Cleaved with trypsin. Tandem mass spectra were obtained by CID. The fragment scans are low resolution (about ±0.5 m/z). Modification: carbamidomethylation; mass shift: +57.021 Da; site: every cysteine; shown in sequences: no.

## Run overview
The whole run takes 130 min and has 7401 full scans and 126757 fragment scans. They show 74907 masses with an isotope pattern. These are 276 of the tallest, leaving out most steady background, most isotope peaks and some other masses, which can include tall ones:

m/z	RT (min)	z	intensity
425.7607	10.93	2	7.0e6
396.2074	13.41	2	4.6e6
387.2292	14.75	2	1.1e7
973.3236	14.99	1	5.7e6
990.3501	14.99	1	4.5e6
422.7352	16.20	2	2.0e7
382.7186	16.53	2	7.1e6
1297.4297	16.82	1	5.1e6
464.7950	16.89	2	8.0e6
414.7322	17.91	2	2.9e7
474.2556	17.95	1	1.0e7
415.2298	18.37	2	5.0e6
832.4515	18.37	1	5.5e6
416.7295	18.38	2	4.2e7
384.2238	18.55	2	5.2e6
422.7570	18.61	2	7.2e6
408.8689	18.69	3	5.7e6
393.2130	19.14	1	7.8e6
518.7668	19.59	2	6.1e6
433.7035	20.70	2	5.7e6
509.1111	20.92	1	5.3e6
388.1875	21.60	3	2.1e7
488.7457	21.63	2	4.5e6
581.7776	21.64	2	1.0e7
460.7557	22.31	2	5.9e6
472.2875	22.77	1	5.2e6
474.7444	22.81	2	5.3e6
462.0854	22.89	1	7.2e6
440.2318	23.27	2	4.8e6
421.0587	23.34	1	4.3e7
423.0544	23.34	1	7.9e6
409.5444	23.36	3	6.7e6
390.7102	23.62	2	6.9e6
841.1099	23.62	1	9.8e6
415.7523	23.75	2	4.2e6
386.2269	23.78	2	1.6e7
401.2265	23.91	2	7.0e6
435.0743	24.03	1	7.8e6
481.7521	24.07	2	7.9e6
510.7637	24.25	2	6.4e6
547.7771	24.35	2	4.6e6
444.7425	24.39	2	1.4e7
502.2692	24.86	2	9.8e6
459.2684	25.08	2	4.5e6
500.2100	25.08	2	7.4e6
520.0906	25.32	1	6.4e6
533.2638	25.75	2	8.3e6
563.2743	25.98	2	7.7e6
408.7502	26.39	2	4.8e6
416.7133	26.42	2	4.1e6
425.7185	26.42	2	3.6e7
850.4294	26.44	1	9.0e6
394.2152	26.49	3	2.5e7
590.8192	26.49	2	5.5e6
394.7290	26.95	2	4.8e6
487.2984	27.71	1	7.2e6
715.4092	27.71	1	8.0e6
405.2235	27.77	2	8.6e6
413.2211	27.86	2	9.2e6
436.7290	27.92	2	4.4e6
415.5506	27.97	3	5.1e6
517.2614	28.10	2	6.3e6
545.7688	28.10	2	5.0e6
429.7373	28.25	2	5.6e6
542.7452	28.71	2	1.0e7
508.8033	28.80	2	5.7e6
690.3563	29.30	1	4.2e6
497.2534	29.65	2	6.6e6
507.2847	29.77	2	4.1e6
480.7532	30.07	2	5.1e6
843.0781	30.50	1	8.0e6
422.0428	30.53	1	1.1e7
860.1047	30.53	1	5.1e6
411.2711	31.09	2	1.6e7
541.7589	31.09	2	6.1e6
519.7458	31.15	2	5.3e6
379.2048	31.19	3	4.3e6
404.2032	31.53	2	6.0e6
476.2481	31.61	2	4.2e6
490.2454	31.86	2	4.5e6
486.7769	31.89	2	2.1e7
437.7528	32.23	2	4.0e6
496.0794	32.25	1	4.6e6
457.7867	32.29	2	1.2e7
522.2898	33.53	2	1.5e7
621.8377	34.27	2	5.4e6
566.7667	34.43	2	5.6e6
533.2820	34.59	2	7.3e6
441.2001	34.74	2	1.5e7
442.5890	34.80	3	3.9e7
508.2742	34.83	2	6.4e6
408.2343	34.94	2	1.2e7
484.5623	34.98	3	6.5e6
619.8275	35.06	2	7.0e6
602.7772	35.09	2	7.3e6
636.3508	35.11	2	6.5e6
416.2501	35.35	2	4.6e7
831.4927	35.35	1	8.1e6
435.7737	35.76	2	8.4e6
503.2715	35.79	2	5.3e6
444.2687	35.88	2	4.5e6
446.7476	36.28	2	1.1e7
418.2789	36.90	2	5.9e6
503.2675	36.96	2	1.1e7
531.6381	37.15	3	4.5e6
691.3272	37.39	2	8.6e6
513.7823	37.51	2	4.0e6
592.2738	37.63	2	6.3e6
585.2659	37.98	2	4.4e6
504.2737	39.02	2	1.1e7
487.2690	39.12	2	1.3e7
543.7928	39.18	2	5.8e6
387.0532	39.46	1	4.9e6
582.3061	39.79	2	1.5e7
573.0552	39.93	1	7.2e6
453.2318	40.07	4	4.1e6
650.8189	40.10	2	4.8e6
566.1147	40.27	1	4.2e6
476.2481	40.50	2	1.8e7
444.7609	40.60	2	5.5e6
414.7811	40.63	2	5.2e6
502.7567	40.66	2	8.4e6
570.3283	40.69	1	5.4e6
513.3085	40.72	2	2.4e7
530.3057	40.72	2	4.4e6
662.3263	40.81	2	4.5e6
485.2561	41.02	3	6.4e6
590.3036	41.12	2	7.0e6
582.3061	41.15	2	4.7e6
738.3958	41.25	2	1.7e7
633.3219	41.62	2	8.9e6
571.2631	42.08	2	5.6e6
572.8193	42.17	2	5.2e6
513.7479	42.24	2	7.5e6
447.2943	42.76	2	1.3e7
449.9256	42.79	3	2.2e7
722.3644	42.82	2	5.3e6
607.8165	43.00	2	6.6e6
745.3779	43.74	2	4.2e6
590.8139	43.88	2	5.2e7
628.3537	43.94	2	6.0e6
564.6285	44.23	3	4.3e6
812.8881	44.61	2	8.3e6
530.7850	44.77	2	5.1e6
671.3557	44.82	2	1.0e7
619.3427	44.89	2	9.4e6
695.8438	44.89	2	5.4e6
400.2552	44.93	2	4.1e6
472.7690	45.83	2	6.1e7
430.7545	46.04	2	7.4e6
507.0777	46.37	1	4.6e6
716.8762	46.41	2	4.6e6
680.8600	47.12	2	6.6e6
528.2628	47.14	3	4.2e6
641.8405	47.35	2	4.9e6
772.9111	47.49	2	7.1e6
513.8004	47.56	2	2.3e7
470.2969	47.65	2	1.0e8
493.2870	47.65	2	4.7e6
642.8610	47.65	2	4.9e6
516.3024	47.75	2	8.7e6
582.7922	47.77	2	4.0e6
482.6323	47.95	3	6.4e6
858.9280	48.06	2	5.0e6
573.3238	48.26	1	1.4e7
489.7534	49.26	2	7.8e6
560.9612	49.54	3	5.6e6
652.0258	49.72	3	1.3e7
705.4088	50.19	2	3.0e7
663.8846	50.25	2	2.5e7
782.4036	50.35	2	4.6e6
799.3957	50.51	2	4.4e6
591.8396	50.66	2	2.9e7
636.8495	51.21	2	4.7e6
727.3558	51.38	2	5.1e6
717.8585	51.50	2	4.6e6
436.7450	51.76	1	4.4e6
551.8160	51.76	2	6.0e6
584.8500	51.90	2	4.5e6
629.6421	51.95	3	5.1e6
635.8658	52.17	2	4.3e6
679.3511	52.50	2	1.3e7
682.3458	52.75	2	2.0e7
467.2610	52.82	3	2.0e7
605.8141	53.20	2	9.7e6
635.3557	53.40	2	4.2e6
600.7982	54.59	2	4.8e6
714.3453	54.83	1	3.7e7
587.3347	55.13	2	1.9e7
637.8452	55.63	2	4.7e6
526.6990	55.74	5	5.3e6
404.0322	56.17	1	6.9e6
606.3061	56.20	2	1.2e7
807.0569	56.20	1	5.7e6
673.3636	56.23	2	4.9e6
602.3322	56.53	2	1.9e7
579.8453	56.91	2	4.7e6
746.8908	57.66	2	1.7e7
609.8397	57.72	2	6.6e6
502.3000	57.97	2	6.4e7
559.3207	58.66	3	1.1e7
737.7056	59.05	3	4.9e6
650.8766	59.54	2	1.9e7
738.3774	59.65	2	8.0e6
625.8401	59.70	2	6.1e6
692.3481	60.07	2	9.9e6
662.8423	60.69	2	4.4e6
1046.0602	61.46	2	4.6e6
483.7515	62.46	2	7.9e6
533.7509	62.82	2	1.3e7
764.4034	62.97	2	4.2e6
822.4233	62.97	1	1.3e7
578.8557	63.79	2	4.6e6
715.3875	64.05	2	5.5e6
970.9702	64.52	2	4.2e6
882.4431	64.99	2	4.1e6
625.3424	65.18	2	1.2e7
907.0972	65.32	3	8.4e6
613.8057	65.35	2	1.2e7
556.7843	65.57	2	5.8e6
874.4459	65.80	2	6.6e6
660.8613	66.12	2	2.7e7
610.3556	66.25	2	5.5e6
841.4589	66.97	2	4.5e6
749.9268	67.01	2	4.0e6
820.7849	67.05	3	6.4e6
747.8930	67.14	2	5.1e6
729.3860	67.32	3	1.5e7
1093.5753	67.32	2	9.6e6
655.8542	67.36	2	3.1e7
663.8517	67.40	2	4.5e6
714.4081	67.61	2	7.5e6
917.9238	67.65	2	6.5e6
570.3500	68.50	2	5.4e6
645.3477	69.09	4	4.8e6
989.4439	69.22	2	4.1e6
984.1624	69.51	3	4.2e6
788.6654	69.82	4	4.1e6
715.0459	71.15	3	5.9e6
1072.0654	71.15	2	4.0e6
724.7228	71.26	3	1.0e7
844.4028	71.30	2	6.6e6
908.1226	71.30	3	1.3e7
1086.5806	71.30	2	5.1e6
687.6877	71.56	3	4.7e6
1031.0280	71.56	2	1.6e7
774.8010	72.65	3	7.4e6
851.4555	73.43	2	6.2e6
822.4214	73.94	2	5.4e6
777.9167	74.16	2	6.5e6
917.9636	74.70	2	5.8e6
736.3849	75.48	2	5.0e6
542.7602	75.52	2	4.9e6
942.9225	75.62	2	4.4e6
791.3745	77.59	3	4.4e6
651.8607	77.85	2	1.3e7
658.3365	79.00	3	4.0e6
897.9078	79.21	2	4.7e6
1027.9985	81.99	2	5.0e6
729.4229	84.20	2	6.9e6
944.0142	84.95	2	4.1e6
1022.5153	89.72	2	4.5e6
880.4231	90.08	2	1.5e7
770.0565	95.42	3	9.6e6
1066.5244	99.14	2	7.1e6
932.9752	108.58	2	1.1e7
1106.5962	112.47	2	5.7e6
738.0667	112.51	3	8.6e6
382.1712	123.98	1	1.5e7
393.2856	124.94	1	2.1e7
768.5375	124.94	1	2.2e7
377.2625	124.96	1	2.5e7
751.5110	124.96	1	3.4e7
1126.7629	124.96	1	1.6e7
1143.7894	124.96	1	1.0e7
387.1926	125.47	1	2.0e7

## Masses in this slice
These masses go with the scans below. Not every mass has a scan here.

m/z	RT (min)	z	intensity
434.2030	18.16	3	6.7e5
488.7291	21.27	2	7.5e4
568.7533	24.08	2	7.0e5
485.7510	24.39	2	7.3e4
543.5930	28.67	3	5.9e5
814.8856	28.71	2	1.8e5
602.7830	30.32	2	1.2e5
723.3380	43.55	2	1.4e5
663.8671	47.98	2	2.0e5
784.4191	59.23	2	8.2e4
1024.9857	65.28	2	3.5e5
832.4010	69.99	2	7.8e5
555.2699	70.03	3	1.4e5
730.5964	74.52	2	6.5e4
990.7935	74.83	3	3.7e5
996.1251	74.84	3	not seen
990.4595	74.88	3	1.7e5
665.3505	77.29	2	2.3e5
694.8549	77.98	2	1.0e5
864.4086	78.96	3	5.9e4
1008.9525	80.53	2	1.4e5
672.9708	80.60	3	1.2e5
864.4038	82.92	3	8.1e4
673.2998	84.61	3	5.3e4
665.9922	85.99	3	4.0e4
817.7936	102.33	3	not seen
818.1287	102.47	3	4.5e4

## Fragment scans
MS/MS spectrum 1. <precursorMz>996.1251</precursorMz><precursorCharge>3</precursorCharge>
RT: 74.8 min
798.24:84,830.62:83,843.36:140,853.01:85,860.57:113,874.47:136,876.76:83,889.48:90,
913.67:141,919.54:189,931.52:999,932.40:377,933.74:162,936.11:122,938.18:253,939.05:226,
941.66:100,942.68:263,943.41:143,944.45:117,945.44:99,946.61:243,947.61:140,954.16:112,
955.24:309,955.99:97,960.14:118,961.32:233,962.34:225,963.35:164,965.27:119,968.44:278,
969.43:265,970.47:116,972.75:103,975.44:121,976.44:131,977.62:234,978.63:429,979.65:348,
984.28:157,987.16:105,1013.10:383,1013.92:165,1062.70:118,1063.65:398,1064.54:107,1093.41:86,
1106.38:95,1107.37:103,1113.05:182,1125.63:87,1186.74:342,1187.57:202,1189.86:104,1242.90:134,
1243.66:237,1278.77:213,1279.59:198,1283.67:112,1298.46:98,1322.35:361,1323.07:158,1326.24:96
Possible identities:
#1 DNLSALM[Oxidation]VTYPSTHGVYEEGIDEICR at M+1 [0.90]
Peak assignments: y16++ = 931.52; b9 = 961.32; y17++ = 1013.10; b19++ = 1062.70; y18++ = 1063.65; y19++ = 1113.05; y20++ = 1186.74; y22++ = 1278.77; y10 = 1283.67; y23++ = 1322.35; b24++ = 1326.24

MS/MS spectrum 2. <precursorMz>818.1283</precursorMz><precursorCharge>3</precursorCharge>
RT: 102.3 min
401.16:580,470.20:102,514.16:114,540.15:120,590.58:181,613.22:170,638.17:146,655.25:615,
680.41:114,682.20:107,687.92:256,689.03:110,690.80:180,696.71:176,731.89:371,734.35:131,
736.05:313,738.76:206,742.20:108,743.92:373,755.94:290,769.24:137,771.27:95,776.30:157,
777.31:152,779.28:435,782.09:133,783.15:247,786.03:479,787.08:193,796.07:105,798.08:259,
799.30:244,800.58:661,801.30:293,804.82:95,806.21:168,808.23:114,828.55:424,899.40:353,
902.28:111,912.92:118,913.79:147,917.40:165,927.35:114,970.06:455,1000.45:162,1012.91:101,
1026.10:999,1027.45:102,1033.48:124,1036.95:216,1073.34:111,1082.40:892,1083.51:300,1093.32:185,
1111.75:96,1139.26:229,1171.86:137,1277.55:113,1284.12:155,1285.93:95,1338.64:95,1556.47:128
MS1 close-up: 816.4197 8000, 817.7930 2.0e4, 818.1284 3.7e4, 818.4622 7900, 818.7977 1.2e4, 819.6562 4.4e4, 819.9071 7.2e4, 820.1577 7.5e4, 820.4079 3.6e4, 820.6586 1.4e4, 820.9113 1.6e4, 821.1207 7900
Possible identities:
#1 GSGQVLLPVEVTSALEDEILIIR at M+1 [0.90]
Peak assignments: y3 = 401.16; y4 or a6 = 514.16; b7 = 655.25; b8-H2O = 734.35; b16-H2O++ = 782.09; y14++ = 801.30; y16++ = 899.40; b18++ = 912.92; y8 = 1000.45; b20++ = 1026.10; b21++ = 1082.40; b22++ = 1139.26; b14 = 1338.64

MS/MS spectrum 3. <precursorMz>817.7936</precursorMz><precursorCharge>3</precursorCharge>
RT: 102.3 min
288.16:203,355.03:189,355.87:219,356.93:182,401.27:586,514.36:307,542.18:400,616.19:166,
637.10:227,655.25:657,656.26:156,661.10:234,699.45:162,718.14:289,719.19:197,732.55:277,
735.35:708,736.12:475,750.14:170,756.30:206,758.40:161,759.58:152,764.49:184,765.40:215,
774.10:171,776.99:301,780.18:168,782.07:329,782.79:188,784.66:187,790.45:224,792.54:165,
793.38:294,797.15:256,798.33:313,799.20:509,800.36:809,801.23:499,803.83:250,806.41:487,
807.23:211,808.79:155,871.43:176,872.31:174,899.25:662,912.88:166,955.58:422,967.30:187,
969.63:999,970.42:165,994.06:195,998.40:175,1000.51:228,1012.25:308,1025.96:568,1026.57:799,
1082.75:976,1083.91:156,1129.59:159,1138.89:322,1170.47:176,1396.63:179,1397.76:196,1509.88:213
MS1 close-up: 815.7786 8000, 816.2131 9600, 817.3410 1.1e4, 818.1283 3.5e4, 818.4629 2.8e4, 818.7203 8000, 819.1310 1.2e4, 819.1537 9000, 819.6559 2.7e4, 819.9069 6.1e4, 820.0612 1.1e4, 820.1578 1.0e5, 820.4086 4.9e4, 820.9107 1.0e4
Possible identities:
#1 GSGQVLLPVEVTSALEDEILIIR [0.99]
Peak assignments: y2 = 288.16; y3 = 401.27; y4 = 514.36; b6 = 542.18; b7 = 655.25; b7 isotope = 656.26; b14-H2O++ = 661.10; b8-NH3 = 735.35; y6 = 756.30; b16-H2O++ = 782.07; y7 = 871.43; y16++ = 899.25; b18++ = 912.88; y17++ = 955.58; b19++ = 969.63; y8 = 1000.51; y18++ = 1012.25; b20++ = 1025.96; b21++ = 1082.75; b22++ = 1138.89

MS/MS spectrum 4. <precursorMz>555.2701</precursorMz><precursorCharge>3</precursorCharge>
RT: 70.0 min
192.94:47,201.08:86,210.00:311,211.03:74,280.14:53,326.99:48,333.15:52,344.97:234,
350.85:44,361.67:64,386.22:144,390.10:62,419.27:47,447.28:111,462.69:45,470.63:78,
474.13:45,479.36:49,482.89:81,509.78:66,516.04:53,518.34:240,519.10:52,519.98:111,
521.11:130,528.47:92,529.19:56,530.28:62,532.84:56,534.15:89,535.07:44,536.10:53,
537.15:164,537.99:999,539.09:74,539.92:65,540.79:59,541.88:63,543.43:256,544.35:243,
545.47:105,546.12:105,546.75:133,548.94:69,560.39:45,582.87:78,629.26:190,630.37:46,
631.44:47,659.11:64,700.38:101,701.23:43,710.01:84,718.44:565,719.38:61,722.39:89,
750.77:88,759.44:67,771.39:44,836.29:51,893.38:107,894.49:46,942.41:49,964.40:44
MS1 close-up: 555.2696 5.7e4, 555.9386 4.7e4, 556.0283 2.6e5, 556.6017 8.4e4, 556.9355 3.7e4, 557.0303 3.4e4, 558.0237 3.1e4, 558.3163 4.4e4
Possible identities:
#1 DLTDAIAAGNYPEWK [0.99]
Peak assignments: a2 = 201.08; y2 = 333.15; b7++ = 350.85; b8++ = 386.22; y7++ = 447.28; y8++ = 482.89; y9++ = 518.34; b6 = 629.26; b6 isotope = 630.37; b7 = 700.38; b7 isotope = 701.23; y13++ = 718.44; y5 = 722.39; b14++ = 759.44; b8 = 771.39; y6 = 836.29; y7 = 893.38; y7 isotope = 894.49; b10 = 942.41; y8 = 964.40

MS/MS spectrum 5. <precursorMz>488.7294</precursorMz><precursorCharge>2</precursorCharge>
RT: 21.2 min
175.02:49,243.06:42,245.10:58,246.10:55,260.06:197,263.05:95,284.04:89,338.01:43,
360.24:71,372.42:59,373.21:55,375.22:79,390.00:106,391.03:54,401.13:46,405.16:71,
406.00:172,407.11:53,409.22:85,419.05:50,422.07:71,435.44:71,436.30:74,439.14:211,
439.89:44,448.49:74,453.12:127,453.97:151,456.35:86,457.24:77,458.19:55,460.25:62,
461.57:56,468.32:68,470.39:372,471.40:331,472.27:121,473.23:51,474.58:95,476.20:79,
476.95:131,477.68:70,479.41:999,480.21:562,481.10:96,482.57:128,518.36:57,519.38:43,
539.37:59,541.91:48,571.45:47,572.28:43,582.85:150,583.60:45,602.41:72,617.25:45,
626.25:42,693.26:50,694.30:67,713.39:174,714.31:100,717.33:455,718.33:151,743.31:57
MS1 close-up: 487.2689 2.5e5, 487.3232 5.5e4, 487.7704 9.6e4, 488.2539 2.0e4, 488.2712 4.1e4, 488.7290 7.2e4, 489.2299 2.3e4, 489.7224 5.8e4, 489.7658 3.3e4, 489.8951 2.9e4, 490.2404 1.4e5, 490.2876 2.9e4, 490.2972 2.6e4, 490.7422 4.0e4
Possible identities:
#1 VCDEINAR [0.98]
Peak assignments: y1 = 175.02; b2 = 260.06; y3 = 360.24; b3 = 375.22; y7++ = 439.14; y4-NH3 = 456.35; precursor-H2O++ = 479.41; y5 = 602.41; b5 = 617.25; b6-H2O = 713.39; y6 = 717.33; y6 isotope = 718.33

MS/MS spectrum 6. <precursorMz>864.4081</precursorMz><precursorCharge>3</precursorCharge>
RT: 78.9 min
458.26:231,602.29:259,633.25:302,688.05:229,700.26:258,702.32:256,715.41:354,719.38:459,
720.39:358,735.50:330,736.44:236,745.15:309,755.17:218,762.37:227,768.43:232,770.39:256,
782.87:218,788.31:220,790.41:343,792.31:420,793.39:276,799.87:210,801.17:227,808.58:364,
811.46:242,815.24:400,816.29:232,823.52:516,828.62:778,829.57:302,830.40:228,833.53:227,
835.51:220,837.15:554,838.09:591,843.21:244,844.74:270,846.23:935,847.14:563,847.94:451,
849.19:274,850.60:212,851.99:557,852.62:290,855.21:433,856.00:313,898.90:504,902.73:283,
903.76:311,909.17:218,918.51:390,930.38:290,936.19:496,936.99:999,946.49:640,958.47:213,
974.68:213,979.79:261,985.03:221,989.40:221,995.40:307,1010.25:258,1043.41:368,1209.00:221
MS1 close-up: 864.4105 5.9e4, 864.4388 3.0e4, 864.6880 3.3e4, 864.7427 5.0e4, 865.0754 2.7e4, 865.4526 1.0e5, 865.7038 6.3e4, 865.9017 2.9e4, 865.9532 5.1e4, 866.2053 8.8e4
Possible identities:
#1 VGMPNGECNEQANSLAQAFNGLLR at M+1 [0.60]
#2 VGMPN[Deamidated]GECNEQANSLAQAFNGLLR [0.25]
A deamidated peptide is hard to tell from a heavier isotope of the unmodified one.
Peak assignments under the best match: y4 = 458.26; y13++ = 688.05; y6-NH3 = 702.32; y6 = 719.38; b14++ = 745.15; y7 = 790.41; b15++ = 801.17; b16++ = 837.15; y8 = 918.51; b18++ = 936.19; y9 = 989.40; b19++ = 1010.25

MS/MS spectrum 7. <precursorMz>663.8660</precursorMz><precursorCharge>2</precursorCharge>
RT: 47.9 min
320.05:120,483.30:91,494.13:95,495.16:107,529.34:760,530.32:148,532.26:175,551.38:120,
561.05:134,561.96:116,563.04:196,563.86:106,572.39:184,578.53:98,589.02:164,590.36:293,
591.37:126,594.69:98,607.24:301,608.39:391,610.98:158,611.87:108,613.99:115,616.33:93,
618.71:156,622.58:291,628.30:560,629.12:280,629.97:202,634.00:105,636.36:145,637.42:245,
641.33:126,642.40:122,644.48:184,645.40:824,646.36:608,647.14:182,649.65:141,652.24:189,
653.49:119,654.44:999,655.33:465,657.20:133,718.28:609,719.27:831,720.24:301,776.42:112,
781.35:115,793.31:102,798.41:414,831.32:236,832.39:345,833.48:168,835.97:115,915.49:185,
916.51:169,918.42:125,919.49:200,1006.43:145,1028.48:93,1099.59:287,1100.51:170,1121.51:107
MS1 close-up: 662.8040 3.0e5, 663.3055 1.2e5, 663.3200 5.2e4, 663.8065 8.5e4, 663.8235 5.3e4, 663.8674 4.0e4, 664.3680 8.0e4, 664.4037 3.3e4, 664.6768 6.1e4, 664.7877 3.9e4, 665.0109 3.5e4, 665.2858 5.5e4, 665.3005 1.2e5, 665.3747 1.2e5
Possible identities:
#1 VQALSDAIPADVK [0.99]
Peak assignments: y5 = 529.34; y5 isotope = 530.32; precursor-H2O++ = 654.44; b8-NH3 = 781.35; b8 = 798.41; y9 = 915.49; y10 = 1028.48; y11 = 1099.59; y11 isotope = 1100.51

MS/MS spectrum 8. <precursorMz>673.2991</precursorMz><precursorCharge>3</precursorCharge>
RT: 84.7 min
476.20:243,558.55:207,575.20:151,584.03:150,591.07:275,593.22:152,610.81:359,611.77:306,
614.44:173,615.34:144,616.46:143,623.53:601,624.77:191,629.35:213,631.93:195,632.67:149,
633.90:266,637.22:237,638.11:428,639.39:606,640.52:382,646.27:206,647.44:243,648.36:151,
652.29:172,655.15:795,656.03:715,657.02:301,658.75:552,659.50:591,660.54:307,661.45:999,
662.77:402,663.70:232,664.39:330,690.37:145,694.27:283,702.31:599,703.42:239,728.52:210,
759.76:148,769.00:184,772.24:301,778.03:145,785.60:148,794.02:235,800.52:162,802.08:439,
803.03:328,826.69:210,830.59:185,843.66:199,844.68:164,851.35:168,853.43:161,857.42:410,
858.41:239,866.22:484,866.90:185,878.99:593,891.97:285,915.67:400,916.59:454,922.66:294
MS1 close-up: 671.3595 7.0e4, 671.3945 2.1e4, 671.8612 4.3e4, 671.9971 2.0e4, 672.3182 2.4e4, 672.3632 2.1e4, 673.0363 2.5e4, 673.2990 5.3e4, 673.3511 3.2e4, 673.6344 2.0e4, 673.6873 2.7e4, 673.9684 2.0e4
Possible identities:
#1 DTTLN[Deamidated]GAVEQMYTEMASR [0.55]
#2 DTTLNGAVEQ[Deamidated]MYTEMASR [0.15]
Positional isomers that this scan does not fully resolve.
Peak assignments under the best match: y5 = 593.22; y10++ = 623.53; b12++ = 662.77; y6 = 694.27; b14++ = 778.03; y7 = 857.42; y7 isotope = 858.41; b16++ = 878.99; b17++ = 922.66

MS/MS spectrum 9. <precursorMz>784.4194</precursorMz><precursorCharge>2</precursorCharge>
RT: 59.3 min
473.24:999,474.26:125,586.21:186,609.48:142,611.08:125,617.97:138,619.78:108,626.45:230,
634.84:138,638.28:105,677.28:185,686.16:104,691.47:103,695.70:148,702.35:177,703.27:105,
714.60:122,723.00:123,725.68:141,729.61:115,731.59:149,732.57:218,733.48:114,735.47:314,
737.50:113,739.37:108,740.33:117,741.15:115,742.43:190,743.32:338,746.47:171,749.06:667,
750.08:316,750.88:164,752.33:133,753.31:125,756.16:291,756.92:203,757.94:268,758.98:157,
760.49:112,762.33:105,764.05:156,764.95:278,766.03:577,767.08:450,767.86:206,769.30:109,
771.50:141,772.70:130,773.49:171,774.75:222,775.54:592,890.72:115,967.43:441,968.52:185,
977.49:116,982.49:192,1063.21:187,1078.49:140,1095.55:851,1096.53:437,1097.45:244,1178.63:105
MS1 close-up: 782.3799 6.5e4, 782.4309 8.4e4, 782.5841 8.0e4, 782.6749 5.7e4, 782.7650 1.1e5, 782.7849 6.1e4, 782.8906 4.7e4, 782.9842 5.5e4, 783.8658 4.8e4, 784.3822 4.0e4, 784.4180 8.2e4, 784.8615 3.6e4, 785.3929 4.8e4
Possible identities: unknown

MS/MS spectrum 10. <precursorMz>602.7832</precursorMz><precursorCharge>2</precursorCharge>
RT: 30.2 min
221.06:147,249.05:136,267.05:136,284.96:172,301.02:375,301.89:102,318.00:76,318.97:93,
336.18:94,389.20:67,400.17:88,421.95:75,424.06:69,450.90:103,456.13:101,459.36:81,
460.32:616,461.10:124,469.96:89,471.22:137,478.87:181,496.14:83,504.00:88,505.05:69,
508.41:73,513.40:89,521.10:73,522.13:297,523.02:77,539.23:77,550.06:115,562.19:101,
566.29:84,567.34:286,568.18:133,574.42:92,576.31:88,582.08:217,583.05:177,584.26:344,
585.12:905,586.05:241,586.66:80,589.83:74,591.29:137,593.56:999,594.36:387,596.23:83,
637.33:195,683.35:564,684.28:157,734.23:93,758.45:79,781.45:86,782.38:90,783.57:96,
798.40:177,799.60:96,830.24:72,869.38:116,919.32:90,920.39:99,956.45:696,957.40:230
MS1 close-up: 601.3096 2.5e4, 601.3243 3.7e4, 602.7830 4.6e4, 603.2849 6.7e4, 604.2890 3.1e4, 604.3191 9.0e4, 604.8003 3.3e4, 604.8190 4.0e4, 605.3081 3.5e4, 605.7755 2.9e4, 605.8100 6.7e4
Possible identities:
#1 TFSADPDAGPAR [0.99]
Peak assignments: a2 = 221.06; b2 = 249.05; b3-H2O = 318.00; b3 = 336.18; b4-H2O = 389.20; y4 = 400.17; y5 = 471.22; y10++ = 478.87; b5 = 522.13; b5 isotope = 523.02; precursor-H2O++ = 593.56; y7 = 683.35; y7 isotope = 684.28; b7 = 734.23; y8 = 798.40; y8 isotope = 799.60; y9 = 869.38; y10 = 956.45; y10 isotope = 957.40

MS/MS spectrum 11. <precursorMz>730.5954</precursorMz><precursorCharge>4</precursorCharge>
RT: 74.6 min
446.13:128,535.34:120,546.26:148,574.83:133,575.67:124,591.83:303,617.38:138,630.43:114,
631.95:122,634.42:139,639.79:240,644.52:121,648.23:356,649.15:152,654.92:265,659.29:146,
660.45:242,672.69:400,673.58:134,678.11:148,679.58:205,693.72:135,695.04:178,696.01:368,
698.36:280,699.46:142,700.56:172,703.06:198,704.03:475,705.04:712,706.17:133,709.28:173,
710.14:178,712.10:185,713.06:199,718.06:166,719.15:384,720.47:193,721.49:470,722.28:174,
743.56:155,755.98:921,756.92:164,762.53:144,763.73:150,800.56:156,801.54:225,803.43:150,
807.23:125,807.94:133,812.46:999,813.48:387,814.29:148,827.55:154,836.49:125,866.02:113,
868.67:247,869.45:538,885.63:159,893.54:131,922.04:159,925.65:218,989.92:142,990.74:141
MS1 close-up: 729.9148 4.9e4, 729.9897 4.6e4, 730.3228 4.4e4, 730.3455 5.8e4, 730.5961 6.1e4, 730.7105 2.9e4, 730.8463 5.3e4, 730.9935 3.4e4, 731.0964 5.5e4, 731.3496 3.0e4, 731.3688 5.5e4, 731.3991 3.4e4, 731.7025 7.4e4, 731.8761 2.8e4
Possible identities:
#1 QGKPLDDSVEILLDSCPEFFNSHDR at M+1 [0.99]
Peak assignments: b11++ = 591.83; b12++ = 648.23; b13-H2O++ = 696.01; b13++ = 705.04; y12++ = 755.98; b14++ = 762.53; y13++ = 812.46; y15++ or b17-H2O++ = 925.65; y16++ or b18-H2O++ = 989.92

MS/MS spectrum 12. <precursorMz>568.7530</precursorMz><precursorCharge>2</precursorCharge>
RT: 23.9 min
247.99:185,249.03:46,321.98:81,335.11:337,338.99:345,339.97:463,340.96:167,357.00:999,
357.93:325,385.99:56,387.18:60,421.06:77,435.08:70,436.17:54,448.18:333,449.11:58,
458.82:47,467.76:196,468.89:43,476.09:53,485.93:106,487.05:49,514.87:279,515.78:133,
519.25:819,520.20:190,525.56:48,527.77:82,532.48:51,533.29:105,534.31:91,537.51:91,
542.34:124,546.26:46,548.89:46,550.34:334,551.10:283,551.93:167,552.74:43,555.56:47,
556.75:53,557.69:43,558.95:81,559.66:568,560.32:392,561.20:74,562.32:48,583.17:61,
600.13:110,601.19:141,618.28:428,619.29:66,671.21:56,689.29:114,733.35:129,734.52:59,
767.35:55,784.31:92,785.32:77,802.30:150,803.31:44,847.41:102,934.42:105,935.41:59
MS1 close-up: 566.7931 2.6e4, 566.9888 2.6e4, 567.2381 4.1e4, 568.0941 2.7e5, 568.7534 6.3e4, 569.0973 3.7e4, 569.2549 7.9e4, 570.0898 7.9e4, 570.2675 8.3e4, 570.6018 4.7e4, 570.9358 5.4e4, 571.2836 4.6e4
Possible identities:
#1 SDSNDVAICR [0.99]
Peak assignments: y2 = 335.11; b4-NH3 = 387.18; y3 = 448.18; y3 isotope = 449.11; y8++ = 467.76; y4 = 519.25; y4 isotope = 520.20; precursor-H2O++ = 559.66; b6-H2O = 600.13; b6-NH3 = 601.19; y5 = 618.28; y5 isotope = 619.29; b7-H2O = 671.21; b7 = 689.29; y6 = 733.35; y6 isotope = 734.52; b8-H2O = 784.31; b8 = 802.30; b8 isotope = 803.31; y7 = 847.41; y8 = 934.42; y8 isotope = 935.41

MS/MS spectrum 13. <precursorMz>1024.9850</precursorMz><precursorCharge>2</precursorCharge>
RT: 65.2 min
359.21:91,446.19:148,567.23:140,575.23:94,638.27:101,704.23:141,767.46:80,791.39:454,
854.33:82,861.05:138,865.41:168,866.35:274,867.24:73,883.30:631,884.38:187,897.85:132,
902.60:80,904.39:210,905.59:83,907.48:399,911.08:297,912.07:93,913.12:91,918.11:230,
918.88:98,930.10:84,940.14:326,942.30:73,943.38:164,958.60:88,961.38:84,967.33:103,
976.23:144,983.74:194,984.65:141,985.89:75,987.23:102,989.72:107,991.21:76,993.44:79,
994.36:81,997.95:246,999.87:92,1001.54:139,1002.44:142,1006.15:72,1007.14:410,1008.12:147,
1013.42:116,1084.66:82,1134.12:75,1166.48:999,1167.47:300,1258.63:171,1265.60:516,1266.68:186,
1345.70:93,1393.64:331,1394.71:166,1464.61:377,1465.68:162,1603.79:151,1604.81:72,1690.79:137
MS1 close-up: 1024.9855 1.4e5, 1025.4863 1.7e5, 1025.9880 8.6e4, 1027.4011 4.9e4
Possible identities:
#1 EVLNEAQVFDLSEESPDK [0.99]
Peak assignments: y3 = 359.21; y4 = 446.19; b5-H2O = 567.23; y5 = 575.23; b6-H2O = 638.27; y6 = 704.23; b7-NH3 = 767.46; y7 = 791.39; y15++ = 854.33; b8-H2O = 865.41; b8-NH3 = 866.35; b8-NH3 isotope = 867.24; b8 = 883.30; b8 isotope = 884.38; y8 = 904.39; y16++ = 911.08; y9-NH3 = 1002.44; b9-NH3 = 1013.42; y10 = 1166.48; y10 isotope = 1167.47; b11 = 1258.63; y11 = 1265.60; y11 isotope = 1266.68; b12 = 1345.70; y12 = 1393.64; y12 isotope = 1394.71; y13 = 1464.61; y13 isotope = 1465.68; b14 = 1603.79; b14 isotope = 1604.81; b15 = 1690.79

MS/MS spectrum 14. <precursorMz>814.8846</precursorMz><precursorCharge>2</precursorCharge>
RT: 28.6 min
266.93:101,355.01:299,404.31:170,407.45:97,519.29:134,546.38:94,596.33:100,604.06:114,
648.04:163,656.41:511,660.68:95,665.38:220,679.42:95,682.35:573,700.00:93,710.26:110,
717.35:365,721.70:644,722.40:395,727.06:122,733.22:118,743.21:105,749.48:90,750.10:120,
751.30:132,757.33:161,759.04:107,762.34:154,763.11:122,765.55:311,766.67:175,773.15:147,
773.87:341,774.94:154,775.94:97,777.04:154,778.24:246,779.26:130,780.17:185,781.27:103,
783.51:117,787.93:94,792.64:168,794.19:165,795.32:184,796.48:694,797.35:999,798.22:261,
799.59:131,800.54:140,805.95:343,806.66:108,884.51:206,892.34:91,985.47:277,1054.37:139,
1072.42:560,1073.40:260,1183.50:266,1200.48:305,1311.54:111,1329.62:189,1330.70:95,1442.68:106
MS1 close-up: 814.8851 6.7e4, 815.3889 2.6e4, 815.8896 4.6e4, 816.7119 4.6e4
Possible identities:
#1 SVIEQSTSDYDKEK [0.99]
Peak assignments: y3 = 404.31; y4 = 519.29; y11-H2O++ = 656.41; y11++ or y5-NH3 = 665.38; y5 = 682.35; y12++ = 721.70; y6 = 797.35; y6 isotope = 798.22; precursor-H2O++ = 805.95; y7 = 884.51; y8 = 985.47; y9 = 1072.42; y9 isotope = 1073.40; y10-NH3 = 1183.50; y10 = 1200.48; y11-H2O = 1311.54; y11 = 1329.62; y11 isotope = 1330.70; y12 = 1442.68

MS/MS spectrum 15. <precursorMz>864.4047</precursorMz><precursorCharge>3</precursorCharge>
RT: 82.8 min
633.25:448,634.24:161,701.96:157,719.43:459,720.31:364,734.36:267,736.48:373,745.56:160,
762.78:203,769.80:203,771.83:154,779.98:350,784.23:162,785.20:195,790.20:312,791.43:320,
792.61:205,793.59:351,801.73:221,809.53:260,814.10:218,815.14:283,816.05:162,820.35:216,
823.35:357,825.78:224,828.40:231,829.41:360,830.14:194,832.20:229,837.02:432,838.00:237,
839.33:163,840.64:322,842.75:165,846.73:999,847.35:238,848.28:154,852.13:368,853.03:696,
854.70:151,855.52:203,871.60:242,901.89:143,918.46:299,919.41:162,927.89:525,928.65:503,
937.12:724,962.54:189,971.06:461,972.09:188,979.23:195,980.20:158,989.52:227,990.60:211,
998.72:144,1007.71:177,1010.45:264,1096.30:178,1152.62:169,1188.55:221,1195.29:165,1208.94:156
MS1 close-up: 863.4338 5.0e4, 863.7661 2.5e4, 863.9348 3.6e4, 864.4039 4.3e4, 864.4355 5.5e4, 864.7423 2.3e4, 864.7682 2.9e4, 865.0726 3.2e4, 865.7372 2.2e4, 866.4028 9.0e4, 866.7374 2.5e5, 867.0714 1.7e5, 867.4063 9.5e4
Possible identities:
#1 VGMPN[Deamidated]GECNEQANSLAQAFNGLLR [0.60]
#2 VGMPNGECNEQAN[Deamidated]SLAQAFNGLLR [0.10]
#3 VGMPNGECN[Deamidated]EQANSLAQAFNGLLR [0.05]
Positional isomers that this scan does not fully resolve.
Peak assignments under the best match: b13++ = 701.96; y6 = 719.43; b14-H2O++ = 736.48; b14++ = 745.56; y7 = 790.20; b15++ = 801.73; y8 = 918.46; y8 isotope = 919.41; b18-H2O++ = 927.89; b18++ = 937.12; y9 = 989.52; b19++ = 1010.45; b21++ = 1096.30; y21++ or b22++ = 1152.62

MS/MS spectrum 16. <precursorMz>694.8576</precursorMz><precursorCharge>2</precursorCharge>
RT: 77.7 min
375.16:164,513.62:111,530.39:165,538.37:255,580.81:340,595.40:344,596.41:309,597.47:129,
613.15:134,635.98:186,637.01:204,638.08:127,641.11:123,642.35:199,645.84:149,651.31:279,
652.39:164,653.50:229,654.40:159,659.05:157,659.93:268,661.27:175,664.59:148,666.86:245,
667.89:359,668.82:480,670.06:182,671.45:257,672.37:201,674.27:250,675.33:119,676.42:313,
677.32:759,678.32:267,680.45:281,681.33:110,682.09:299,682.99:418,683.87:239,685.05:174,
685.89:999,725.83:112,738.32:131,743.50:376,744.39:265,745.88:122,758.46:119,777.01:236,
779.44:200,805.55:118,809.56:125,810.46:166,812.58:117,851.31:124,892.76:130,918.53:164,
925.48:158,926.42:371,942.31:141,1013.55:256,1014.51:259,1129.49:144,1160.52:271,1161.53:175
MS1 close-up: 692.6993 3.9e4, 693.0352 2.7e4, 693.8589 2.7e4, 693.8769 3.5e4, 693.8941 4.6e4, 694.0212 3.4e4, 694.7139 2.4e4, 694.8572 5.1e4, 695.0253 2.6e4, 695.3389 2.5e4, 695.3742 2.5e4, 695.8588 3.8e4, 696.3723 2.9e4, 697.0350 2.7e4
Possible identities:
#1 IDFSFQLYDLK [0.99]
Peak assignments: y3 = 375.16; y4 = 538.37; y9++ = 580.81; y5 = 651.31; precursor-H2O++ = 685.89; b6 = 738.32; y6 = 779.44; b7 = 851.31; y7 = 926.42; y8 = 1013.55; b8 = 1014.51; b9 = 1129.49; y9 = 1160.52; y9 isotope = 1161.53

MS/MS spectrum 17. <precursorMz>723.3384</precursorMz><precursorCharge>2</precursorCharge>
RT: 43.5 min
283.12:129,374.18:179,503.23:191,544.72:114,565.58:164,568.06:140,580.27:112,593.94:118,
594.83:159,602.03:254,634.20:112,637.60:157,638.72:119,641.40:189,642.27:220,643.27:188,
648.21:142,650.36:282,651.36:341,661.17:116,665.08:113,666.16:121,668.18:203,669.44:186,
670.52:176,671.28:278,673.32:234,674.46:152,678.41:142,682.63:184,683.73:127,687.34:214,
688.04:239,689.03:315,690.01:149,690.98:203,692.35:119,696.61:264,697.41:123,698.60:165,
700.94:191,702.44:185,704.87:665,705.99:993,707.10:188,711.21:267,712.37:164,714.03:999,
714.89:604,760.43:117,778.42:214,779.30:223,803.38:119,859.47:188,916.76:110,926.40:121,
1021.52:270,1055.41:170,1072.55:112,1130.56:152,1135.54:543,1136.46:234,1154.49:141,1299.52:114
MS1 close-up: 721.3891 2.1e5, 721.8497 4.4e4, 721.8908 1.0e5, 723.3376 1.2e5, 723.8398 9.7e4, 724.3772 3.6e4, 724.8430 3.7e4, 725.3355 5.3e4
Possible identities:
#1 YFNNEQFEVQK [0.99]
Peak assignments: a2 = 283.12; y3 = 374.18; y4 = 503.23; y5 = 650.36; b5 = 668.18; precursor-H2O++ = 714.03; y6-H2O = 760.43; y6 = 778.42; b6-NH3 = 779.30; b7-NH3 = 926.40; y8 = 1021.52; b8-NH3 = 1055.41; b8 = 1072.55; y9 = 1135.54; y9 isotope = 1136.46; b9-NH3 = 1154.49; b10 = 1299.52

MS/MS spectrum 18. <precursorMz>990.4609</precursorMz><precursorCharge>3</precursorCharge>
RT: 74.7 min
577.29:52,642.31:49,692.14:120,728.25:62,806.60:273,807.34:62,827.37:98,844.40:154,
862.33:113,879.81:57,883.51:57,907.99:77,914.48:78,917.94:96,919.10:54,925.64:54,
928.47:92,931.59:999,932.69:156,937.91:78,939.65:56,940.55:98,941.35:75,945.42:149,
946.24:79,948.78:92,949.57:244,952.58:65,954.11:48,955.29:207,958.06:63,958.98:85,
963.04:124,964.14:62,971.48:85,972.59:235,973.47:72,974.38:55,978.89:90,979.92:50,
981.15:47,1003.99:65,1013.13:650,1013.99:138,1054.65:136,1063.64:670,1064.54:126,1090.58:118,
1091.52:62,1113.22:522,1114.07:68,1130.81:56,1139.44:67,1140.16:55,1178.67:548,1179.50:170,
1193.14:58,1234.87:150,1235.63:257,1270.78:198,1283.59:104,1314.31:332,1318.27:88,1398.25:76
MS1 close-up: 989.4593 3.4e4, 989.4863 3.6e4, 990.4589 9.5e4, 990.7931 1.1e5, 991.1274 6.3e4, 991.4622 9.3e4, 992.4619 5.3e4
Possible identities:
#1 DNLSALMVTYPSTHGVYEEGIDEICR [0.99]
Peak assignments: y4 = 577.29; y10++ = 642.31; y5 or y11++ = 692.14; b7-NH3 = 728.25; b8-NH3 = 827.37; b8 = 844.40; y7 = 862.33; b17++ = 925.64; b9-NH3 = 928.47; y16++ = 931.59; b9 = 945.42; b9 isotope = 946.24; y17-H2O++ = 1003.99; y17++ = 1013.13; b19++ or y18-H2O++ = 1054.65; y18++ = 1063.64; y19++ = 1113.22; b21++ = 1139.44; y20++ = 1178.67; y21++ = 1234.87; y22++ = 1270.78; y10 = 1283.59; y23++ = 1314.31; b24++ = 1318.27; b25++ = 1398.25

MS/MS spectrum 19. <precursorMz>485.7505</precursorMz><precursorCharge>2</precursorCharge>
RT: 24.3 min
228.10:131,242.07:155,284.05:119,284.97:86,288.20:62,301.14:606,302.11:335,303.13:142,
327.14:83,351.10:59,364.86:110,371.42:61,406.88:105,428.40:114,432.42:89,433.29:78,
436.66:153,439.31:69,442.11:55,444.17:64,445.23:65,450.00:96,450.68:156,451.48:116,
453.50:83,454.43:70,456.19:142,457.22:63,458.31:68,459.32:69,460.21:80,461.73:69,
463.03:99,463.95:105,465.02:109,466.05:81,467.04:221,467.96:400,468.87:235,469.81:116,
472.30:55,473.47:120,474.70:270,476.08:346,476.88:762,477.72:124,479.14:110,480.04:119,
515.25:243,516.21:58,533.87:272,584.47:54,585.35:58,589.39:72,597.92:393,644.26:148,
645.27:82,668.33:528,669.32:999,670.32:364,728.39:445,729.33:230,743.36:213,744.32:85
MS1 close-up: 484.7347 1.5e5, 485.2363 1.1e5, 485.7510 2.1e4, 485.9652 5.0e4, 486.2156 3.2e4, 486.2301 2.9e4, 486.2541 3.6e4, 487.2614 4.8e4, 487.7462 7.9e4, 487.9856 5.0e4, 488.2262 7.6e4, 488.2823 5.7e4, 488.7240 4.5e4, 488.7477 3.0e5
Possible identities:
#1 LNVEPDQR [0.50]
Peak assignments: b2 = 228.10; y2 = 303.13; b3 = 327.14; b4-NH3 = 439.31; b4 = 456.19; precursor-H2O++ = 476.88; y4 = 515.25; y4 isotope = 516.21; y5 = 644.26; y5 isotope = 645.27; b6 = 668.33; y6 = 743.36; y6 isotope = 744.32

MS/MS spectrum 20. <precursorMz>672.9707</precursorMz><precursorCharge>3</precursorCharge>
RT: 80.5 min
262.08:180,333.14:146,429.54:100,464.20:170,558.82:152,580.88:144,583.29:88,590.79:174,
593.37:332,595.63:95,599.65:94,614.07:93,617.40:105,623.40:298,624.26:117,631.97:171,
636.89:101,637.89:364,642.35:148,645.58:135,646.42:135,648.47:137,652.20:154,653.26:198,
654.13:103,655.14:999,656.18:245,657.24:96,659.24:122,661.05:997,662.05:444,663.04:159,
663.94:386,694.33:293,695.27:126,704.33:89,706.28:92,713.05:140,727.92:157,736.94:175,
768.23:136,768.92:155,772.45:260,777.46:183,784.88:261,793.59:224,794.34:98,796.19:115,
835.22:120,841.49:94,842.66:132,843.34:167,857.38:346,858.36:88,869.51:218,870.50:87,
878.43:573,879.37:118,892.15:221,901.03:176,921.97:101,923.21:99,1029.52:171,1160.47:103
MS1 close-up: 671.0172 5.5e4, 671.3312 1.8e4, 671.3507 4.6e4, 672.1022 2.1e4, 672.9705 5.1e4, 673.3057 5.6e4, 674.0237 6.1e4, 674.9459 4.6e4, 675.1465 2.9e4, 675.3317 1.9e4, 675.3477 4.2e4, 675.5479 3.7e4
Possible identities:
#1 DTTLNGAVEQMYTEMASR [0.99]
Peak assignments: y2 = 262.08; y3 = 333.14; y4 = 464.20; y9++ = 558.82; b11++ = 580.88; y5 = 593.37; y10++ = 623.40; b12-H2O++ = 653.26; y11-H2O++ = 663.94; y6 = 694.33; y6 isotope = 695.27; b13++ = 713.05; y13++ = 736.94; b8 = 772.45; b14++ = 777.46; b15++ = 843.34; y7 = 857.38; y7 isotope = 858.36; b16-H2O++ = 869.51; b16++ = 878.43; y16++ = 901.03; b17++ = 921.97; b10 = 1029.52; b11 = 1160.47

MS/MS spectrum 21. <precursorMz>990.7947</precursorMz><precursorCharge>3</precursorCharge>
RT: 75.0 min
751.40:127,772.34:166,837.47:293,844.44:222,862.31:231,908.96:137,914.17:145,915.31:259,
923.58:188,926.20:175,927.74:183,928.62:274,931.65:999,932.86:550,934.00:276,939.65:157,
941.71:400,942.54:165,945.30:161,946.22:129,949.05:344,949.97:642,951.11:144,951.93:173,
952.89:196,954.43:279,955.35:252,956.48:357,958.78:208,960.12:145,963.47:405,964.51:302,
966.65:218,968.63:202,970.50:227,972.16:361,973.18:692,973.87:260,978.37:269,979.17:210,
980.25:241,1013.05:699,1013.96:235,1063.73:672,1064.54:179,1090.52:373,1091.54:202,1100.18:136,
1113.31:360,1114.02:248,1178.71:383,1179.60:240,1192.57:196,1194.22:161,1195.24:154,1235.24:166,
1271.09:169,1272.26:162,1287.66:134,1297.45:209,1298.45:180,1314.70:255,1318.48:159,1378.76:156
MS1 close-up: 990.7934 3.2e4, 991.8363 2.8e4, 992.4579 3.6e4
Possible identities:
#1 DNLSALMVTYPSTHGVYEEGIDEICR at M+1 [0.85]
Peak assignments: y7 = 862.31; y16++ = 931.65; y17++ = 1013.05; y18++ = 1063.73; b10-H2O = 1090.52; b10-H2O isotope = 1091.54; y19++ = 1113.31; y20++ = 1178.71; y21++ = 1235.24

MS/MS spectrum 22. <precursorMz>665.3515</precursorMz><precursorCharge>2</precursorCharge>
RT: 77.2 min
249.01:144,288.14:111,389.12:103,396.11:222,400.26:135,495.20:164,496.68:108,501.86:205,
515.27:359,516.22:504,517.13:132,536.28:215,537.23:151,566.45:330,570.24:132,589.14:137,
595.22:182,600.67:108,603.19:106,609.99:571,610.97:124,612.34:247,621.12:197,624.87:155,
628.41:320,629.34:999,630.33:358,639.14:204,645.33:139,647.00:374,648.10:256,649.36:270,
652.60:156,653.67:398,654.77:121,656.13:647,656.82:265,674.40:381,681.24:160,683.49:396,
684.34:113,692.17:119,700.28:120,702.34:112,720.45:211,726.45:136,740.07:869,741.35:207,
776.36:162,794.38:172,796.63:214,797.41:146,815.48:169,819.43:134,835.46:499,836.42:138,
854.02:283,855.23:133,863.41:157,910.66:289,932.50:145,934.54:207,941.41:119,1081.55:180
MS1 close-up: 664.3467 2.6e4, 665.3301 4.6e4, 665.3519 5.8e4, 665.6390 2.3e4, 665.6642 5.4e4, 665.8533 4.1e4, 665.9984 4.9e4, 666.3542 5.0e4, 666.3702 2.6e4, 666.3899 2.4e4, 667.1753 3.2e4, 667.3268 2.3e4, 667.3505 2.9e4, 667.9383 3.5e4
Possible identities:
#1 [Gln->pyro-Glu]-QHFVDALFTLR [0.99]
Peak assignments: b2 = 249.01; y2 = 288.14; b3 = 396.11; b4 = 495.20; y4 = 536.28; y10++ = 609.99; y5 = 649.36; precursor-H2O++ = 656.13; b6 = 681.24; y6 = 720.45; b7-H2O = 776.36; b7 = 794.38; y7 = 835.46; y7 isotope = 836.42; y8 = 934.54; b8 = 941.41; y9 = 1081.55

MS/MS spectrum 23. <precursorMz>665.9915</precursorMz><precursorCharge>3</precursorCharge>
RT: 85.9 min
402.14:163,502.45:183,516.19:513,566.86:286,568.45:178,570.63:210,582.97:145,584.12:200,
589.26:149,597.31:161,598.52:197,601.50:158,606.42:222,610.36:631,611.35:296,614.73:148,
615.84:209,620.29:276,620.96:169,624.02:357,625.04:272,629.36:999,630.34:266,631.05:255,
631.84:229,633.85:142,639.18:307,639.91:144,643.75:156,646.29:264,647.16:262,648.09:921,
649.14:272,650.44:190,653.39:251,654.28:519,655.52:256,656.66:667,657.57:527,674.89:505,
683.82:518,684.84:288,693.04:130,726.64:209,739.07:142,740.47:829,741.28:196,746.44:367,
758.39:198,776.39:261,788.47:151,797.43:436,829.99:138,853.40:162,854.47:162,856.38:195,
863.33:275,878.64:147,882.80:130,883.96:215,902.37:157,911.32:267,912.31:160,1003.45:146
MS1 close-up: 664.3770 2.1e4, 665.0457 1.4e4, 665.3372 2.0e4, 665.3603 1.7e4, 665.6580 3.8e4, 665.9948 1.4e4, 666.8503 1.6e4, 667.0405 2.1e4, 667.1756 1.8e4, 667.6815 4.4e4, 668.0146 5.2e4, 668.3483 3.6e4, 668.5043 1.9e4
Possible identities: unassigned

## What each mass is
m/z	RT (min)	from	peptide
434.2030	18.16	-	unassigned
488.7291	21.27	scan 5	VCDEINAR
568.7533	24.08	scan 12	SDSNDVAICR
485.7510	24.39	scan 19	LNVEPDQR (uncertain)
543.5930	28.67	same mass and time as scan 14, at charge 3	SVIEQSTSDYDKEK
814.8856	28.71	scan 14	SVIEQSTSDYDKEK
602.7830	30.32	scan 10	TFSADPDAGPAR
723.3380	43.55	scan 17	YFNNEQFEVQK
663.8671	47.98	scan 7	VQALSDAIPADVK
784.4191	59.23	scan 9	unassigned
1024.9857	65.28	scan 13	EVLNEAQVFDLSEESPDK
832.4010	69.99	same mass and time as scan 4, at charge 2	DLTDAIAAGNYPEWK
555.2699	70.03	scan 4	DLTDAIAAGNYPEWK
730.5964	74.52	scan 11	QGKPLDDSVEILLDSCPEFFNSHDR at M+1
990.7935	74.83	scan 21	DNLSALMVTYPSTHGVYEEGIDEICR at M+1
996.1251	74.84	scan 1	DNLSALM[Oxidation]VTYPSTHGVYEEGIDEICR at M+1
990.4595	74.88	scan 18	DNLSALMVTYPSTHGVYEEGIDEICR
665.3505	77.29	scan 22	[Gln->pyro-Glu]-QHFVDALFTLR
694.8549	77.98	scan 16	IDFSFQLYDLK
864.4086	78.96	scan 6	VGMPNGECNEQANSLAQAFNGLLR at M+1 (uncertain)
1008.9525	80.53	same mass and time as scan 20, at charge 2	DTTLNGAVEQMYTEMASR
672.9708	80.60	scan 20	DTTLNGAVEQMYTEMASR
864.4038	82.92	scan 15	VGMPN[Deamidated]GECNEQANSLAQAFNGLLR (uncertain)
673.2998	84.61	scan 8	DTTLN[Deamidated]GAVEQMYTEMASR (uncertain)
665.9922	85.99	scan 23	unassigned
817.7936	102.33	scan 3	GSGQVLLPVEVTSALEDEILIIR
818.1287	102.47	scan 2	GSGQVLLPVEVTSALEDEILIIR at M+1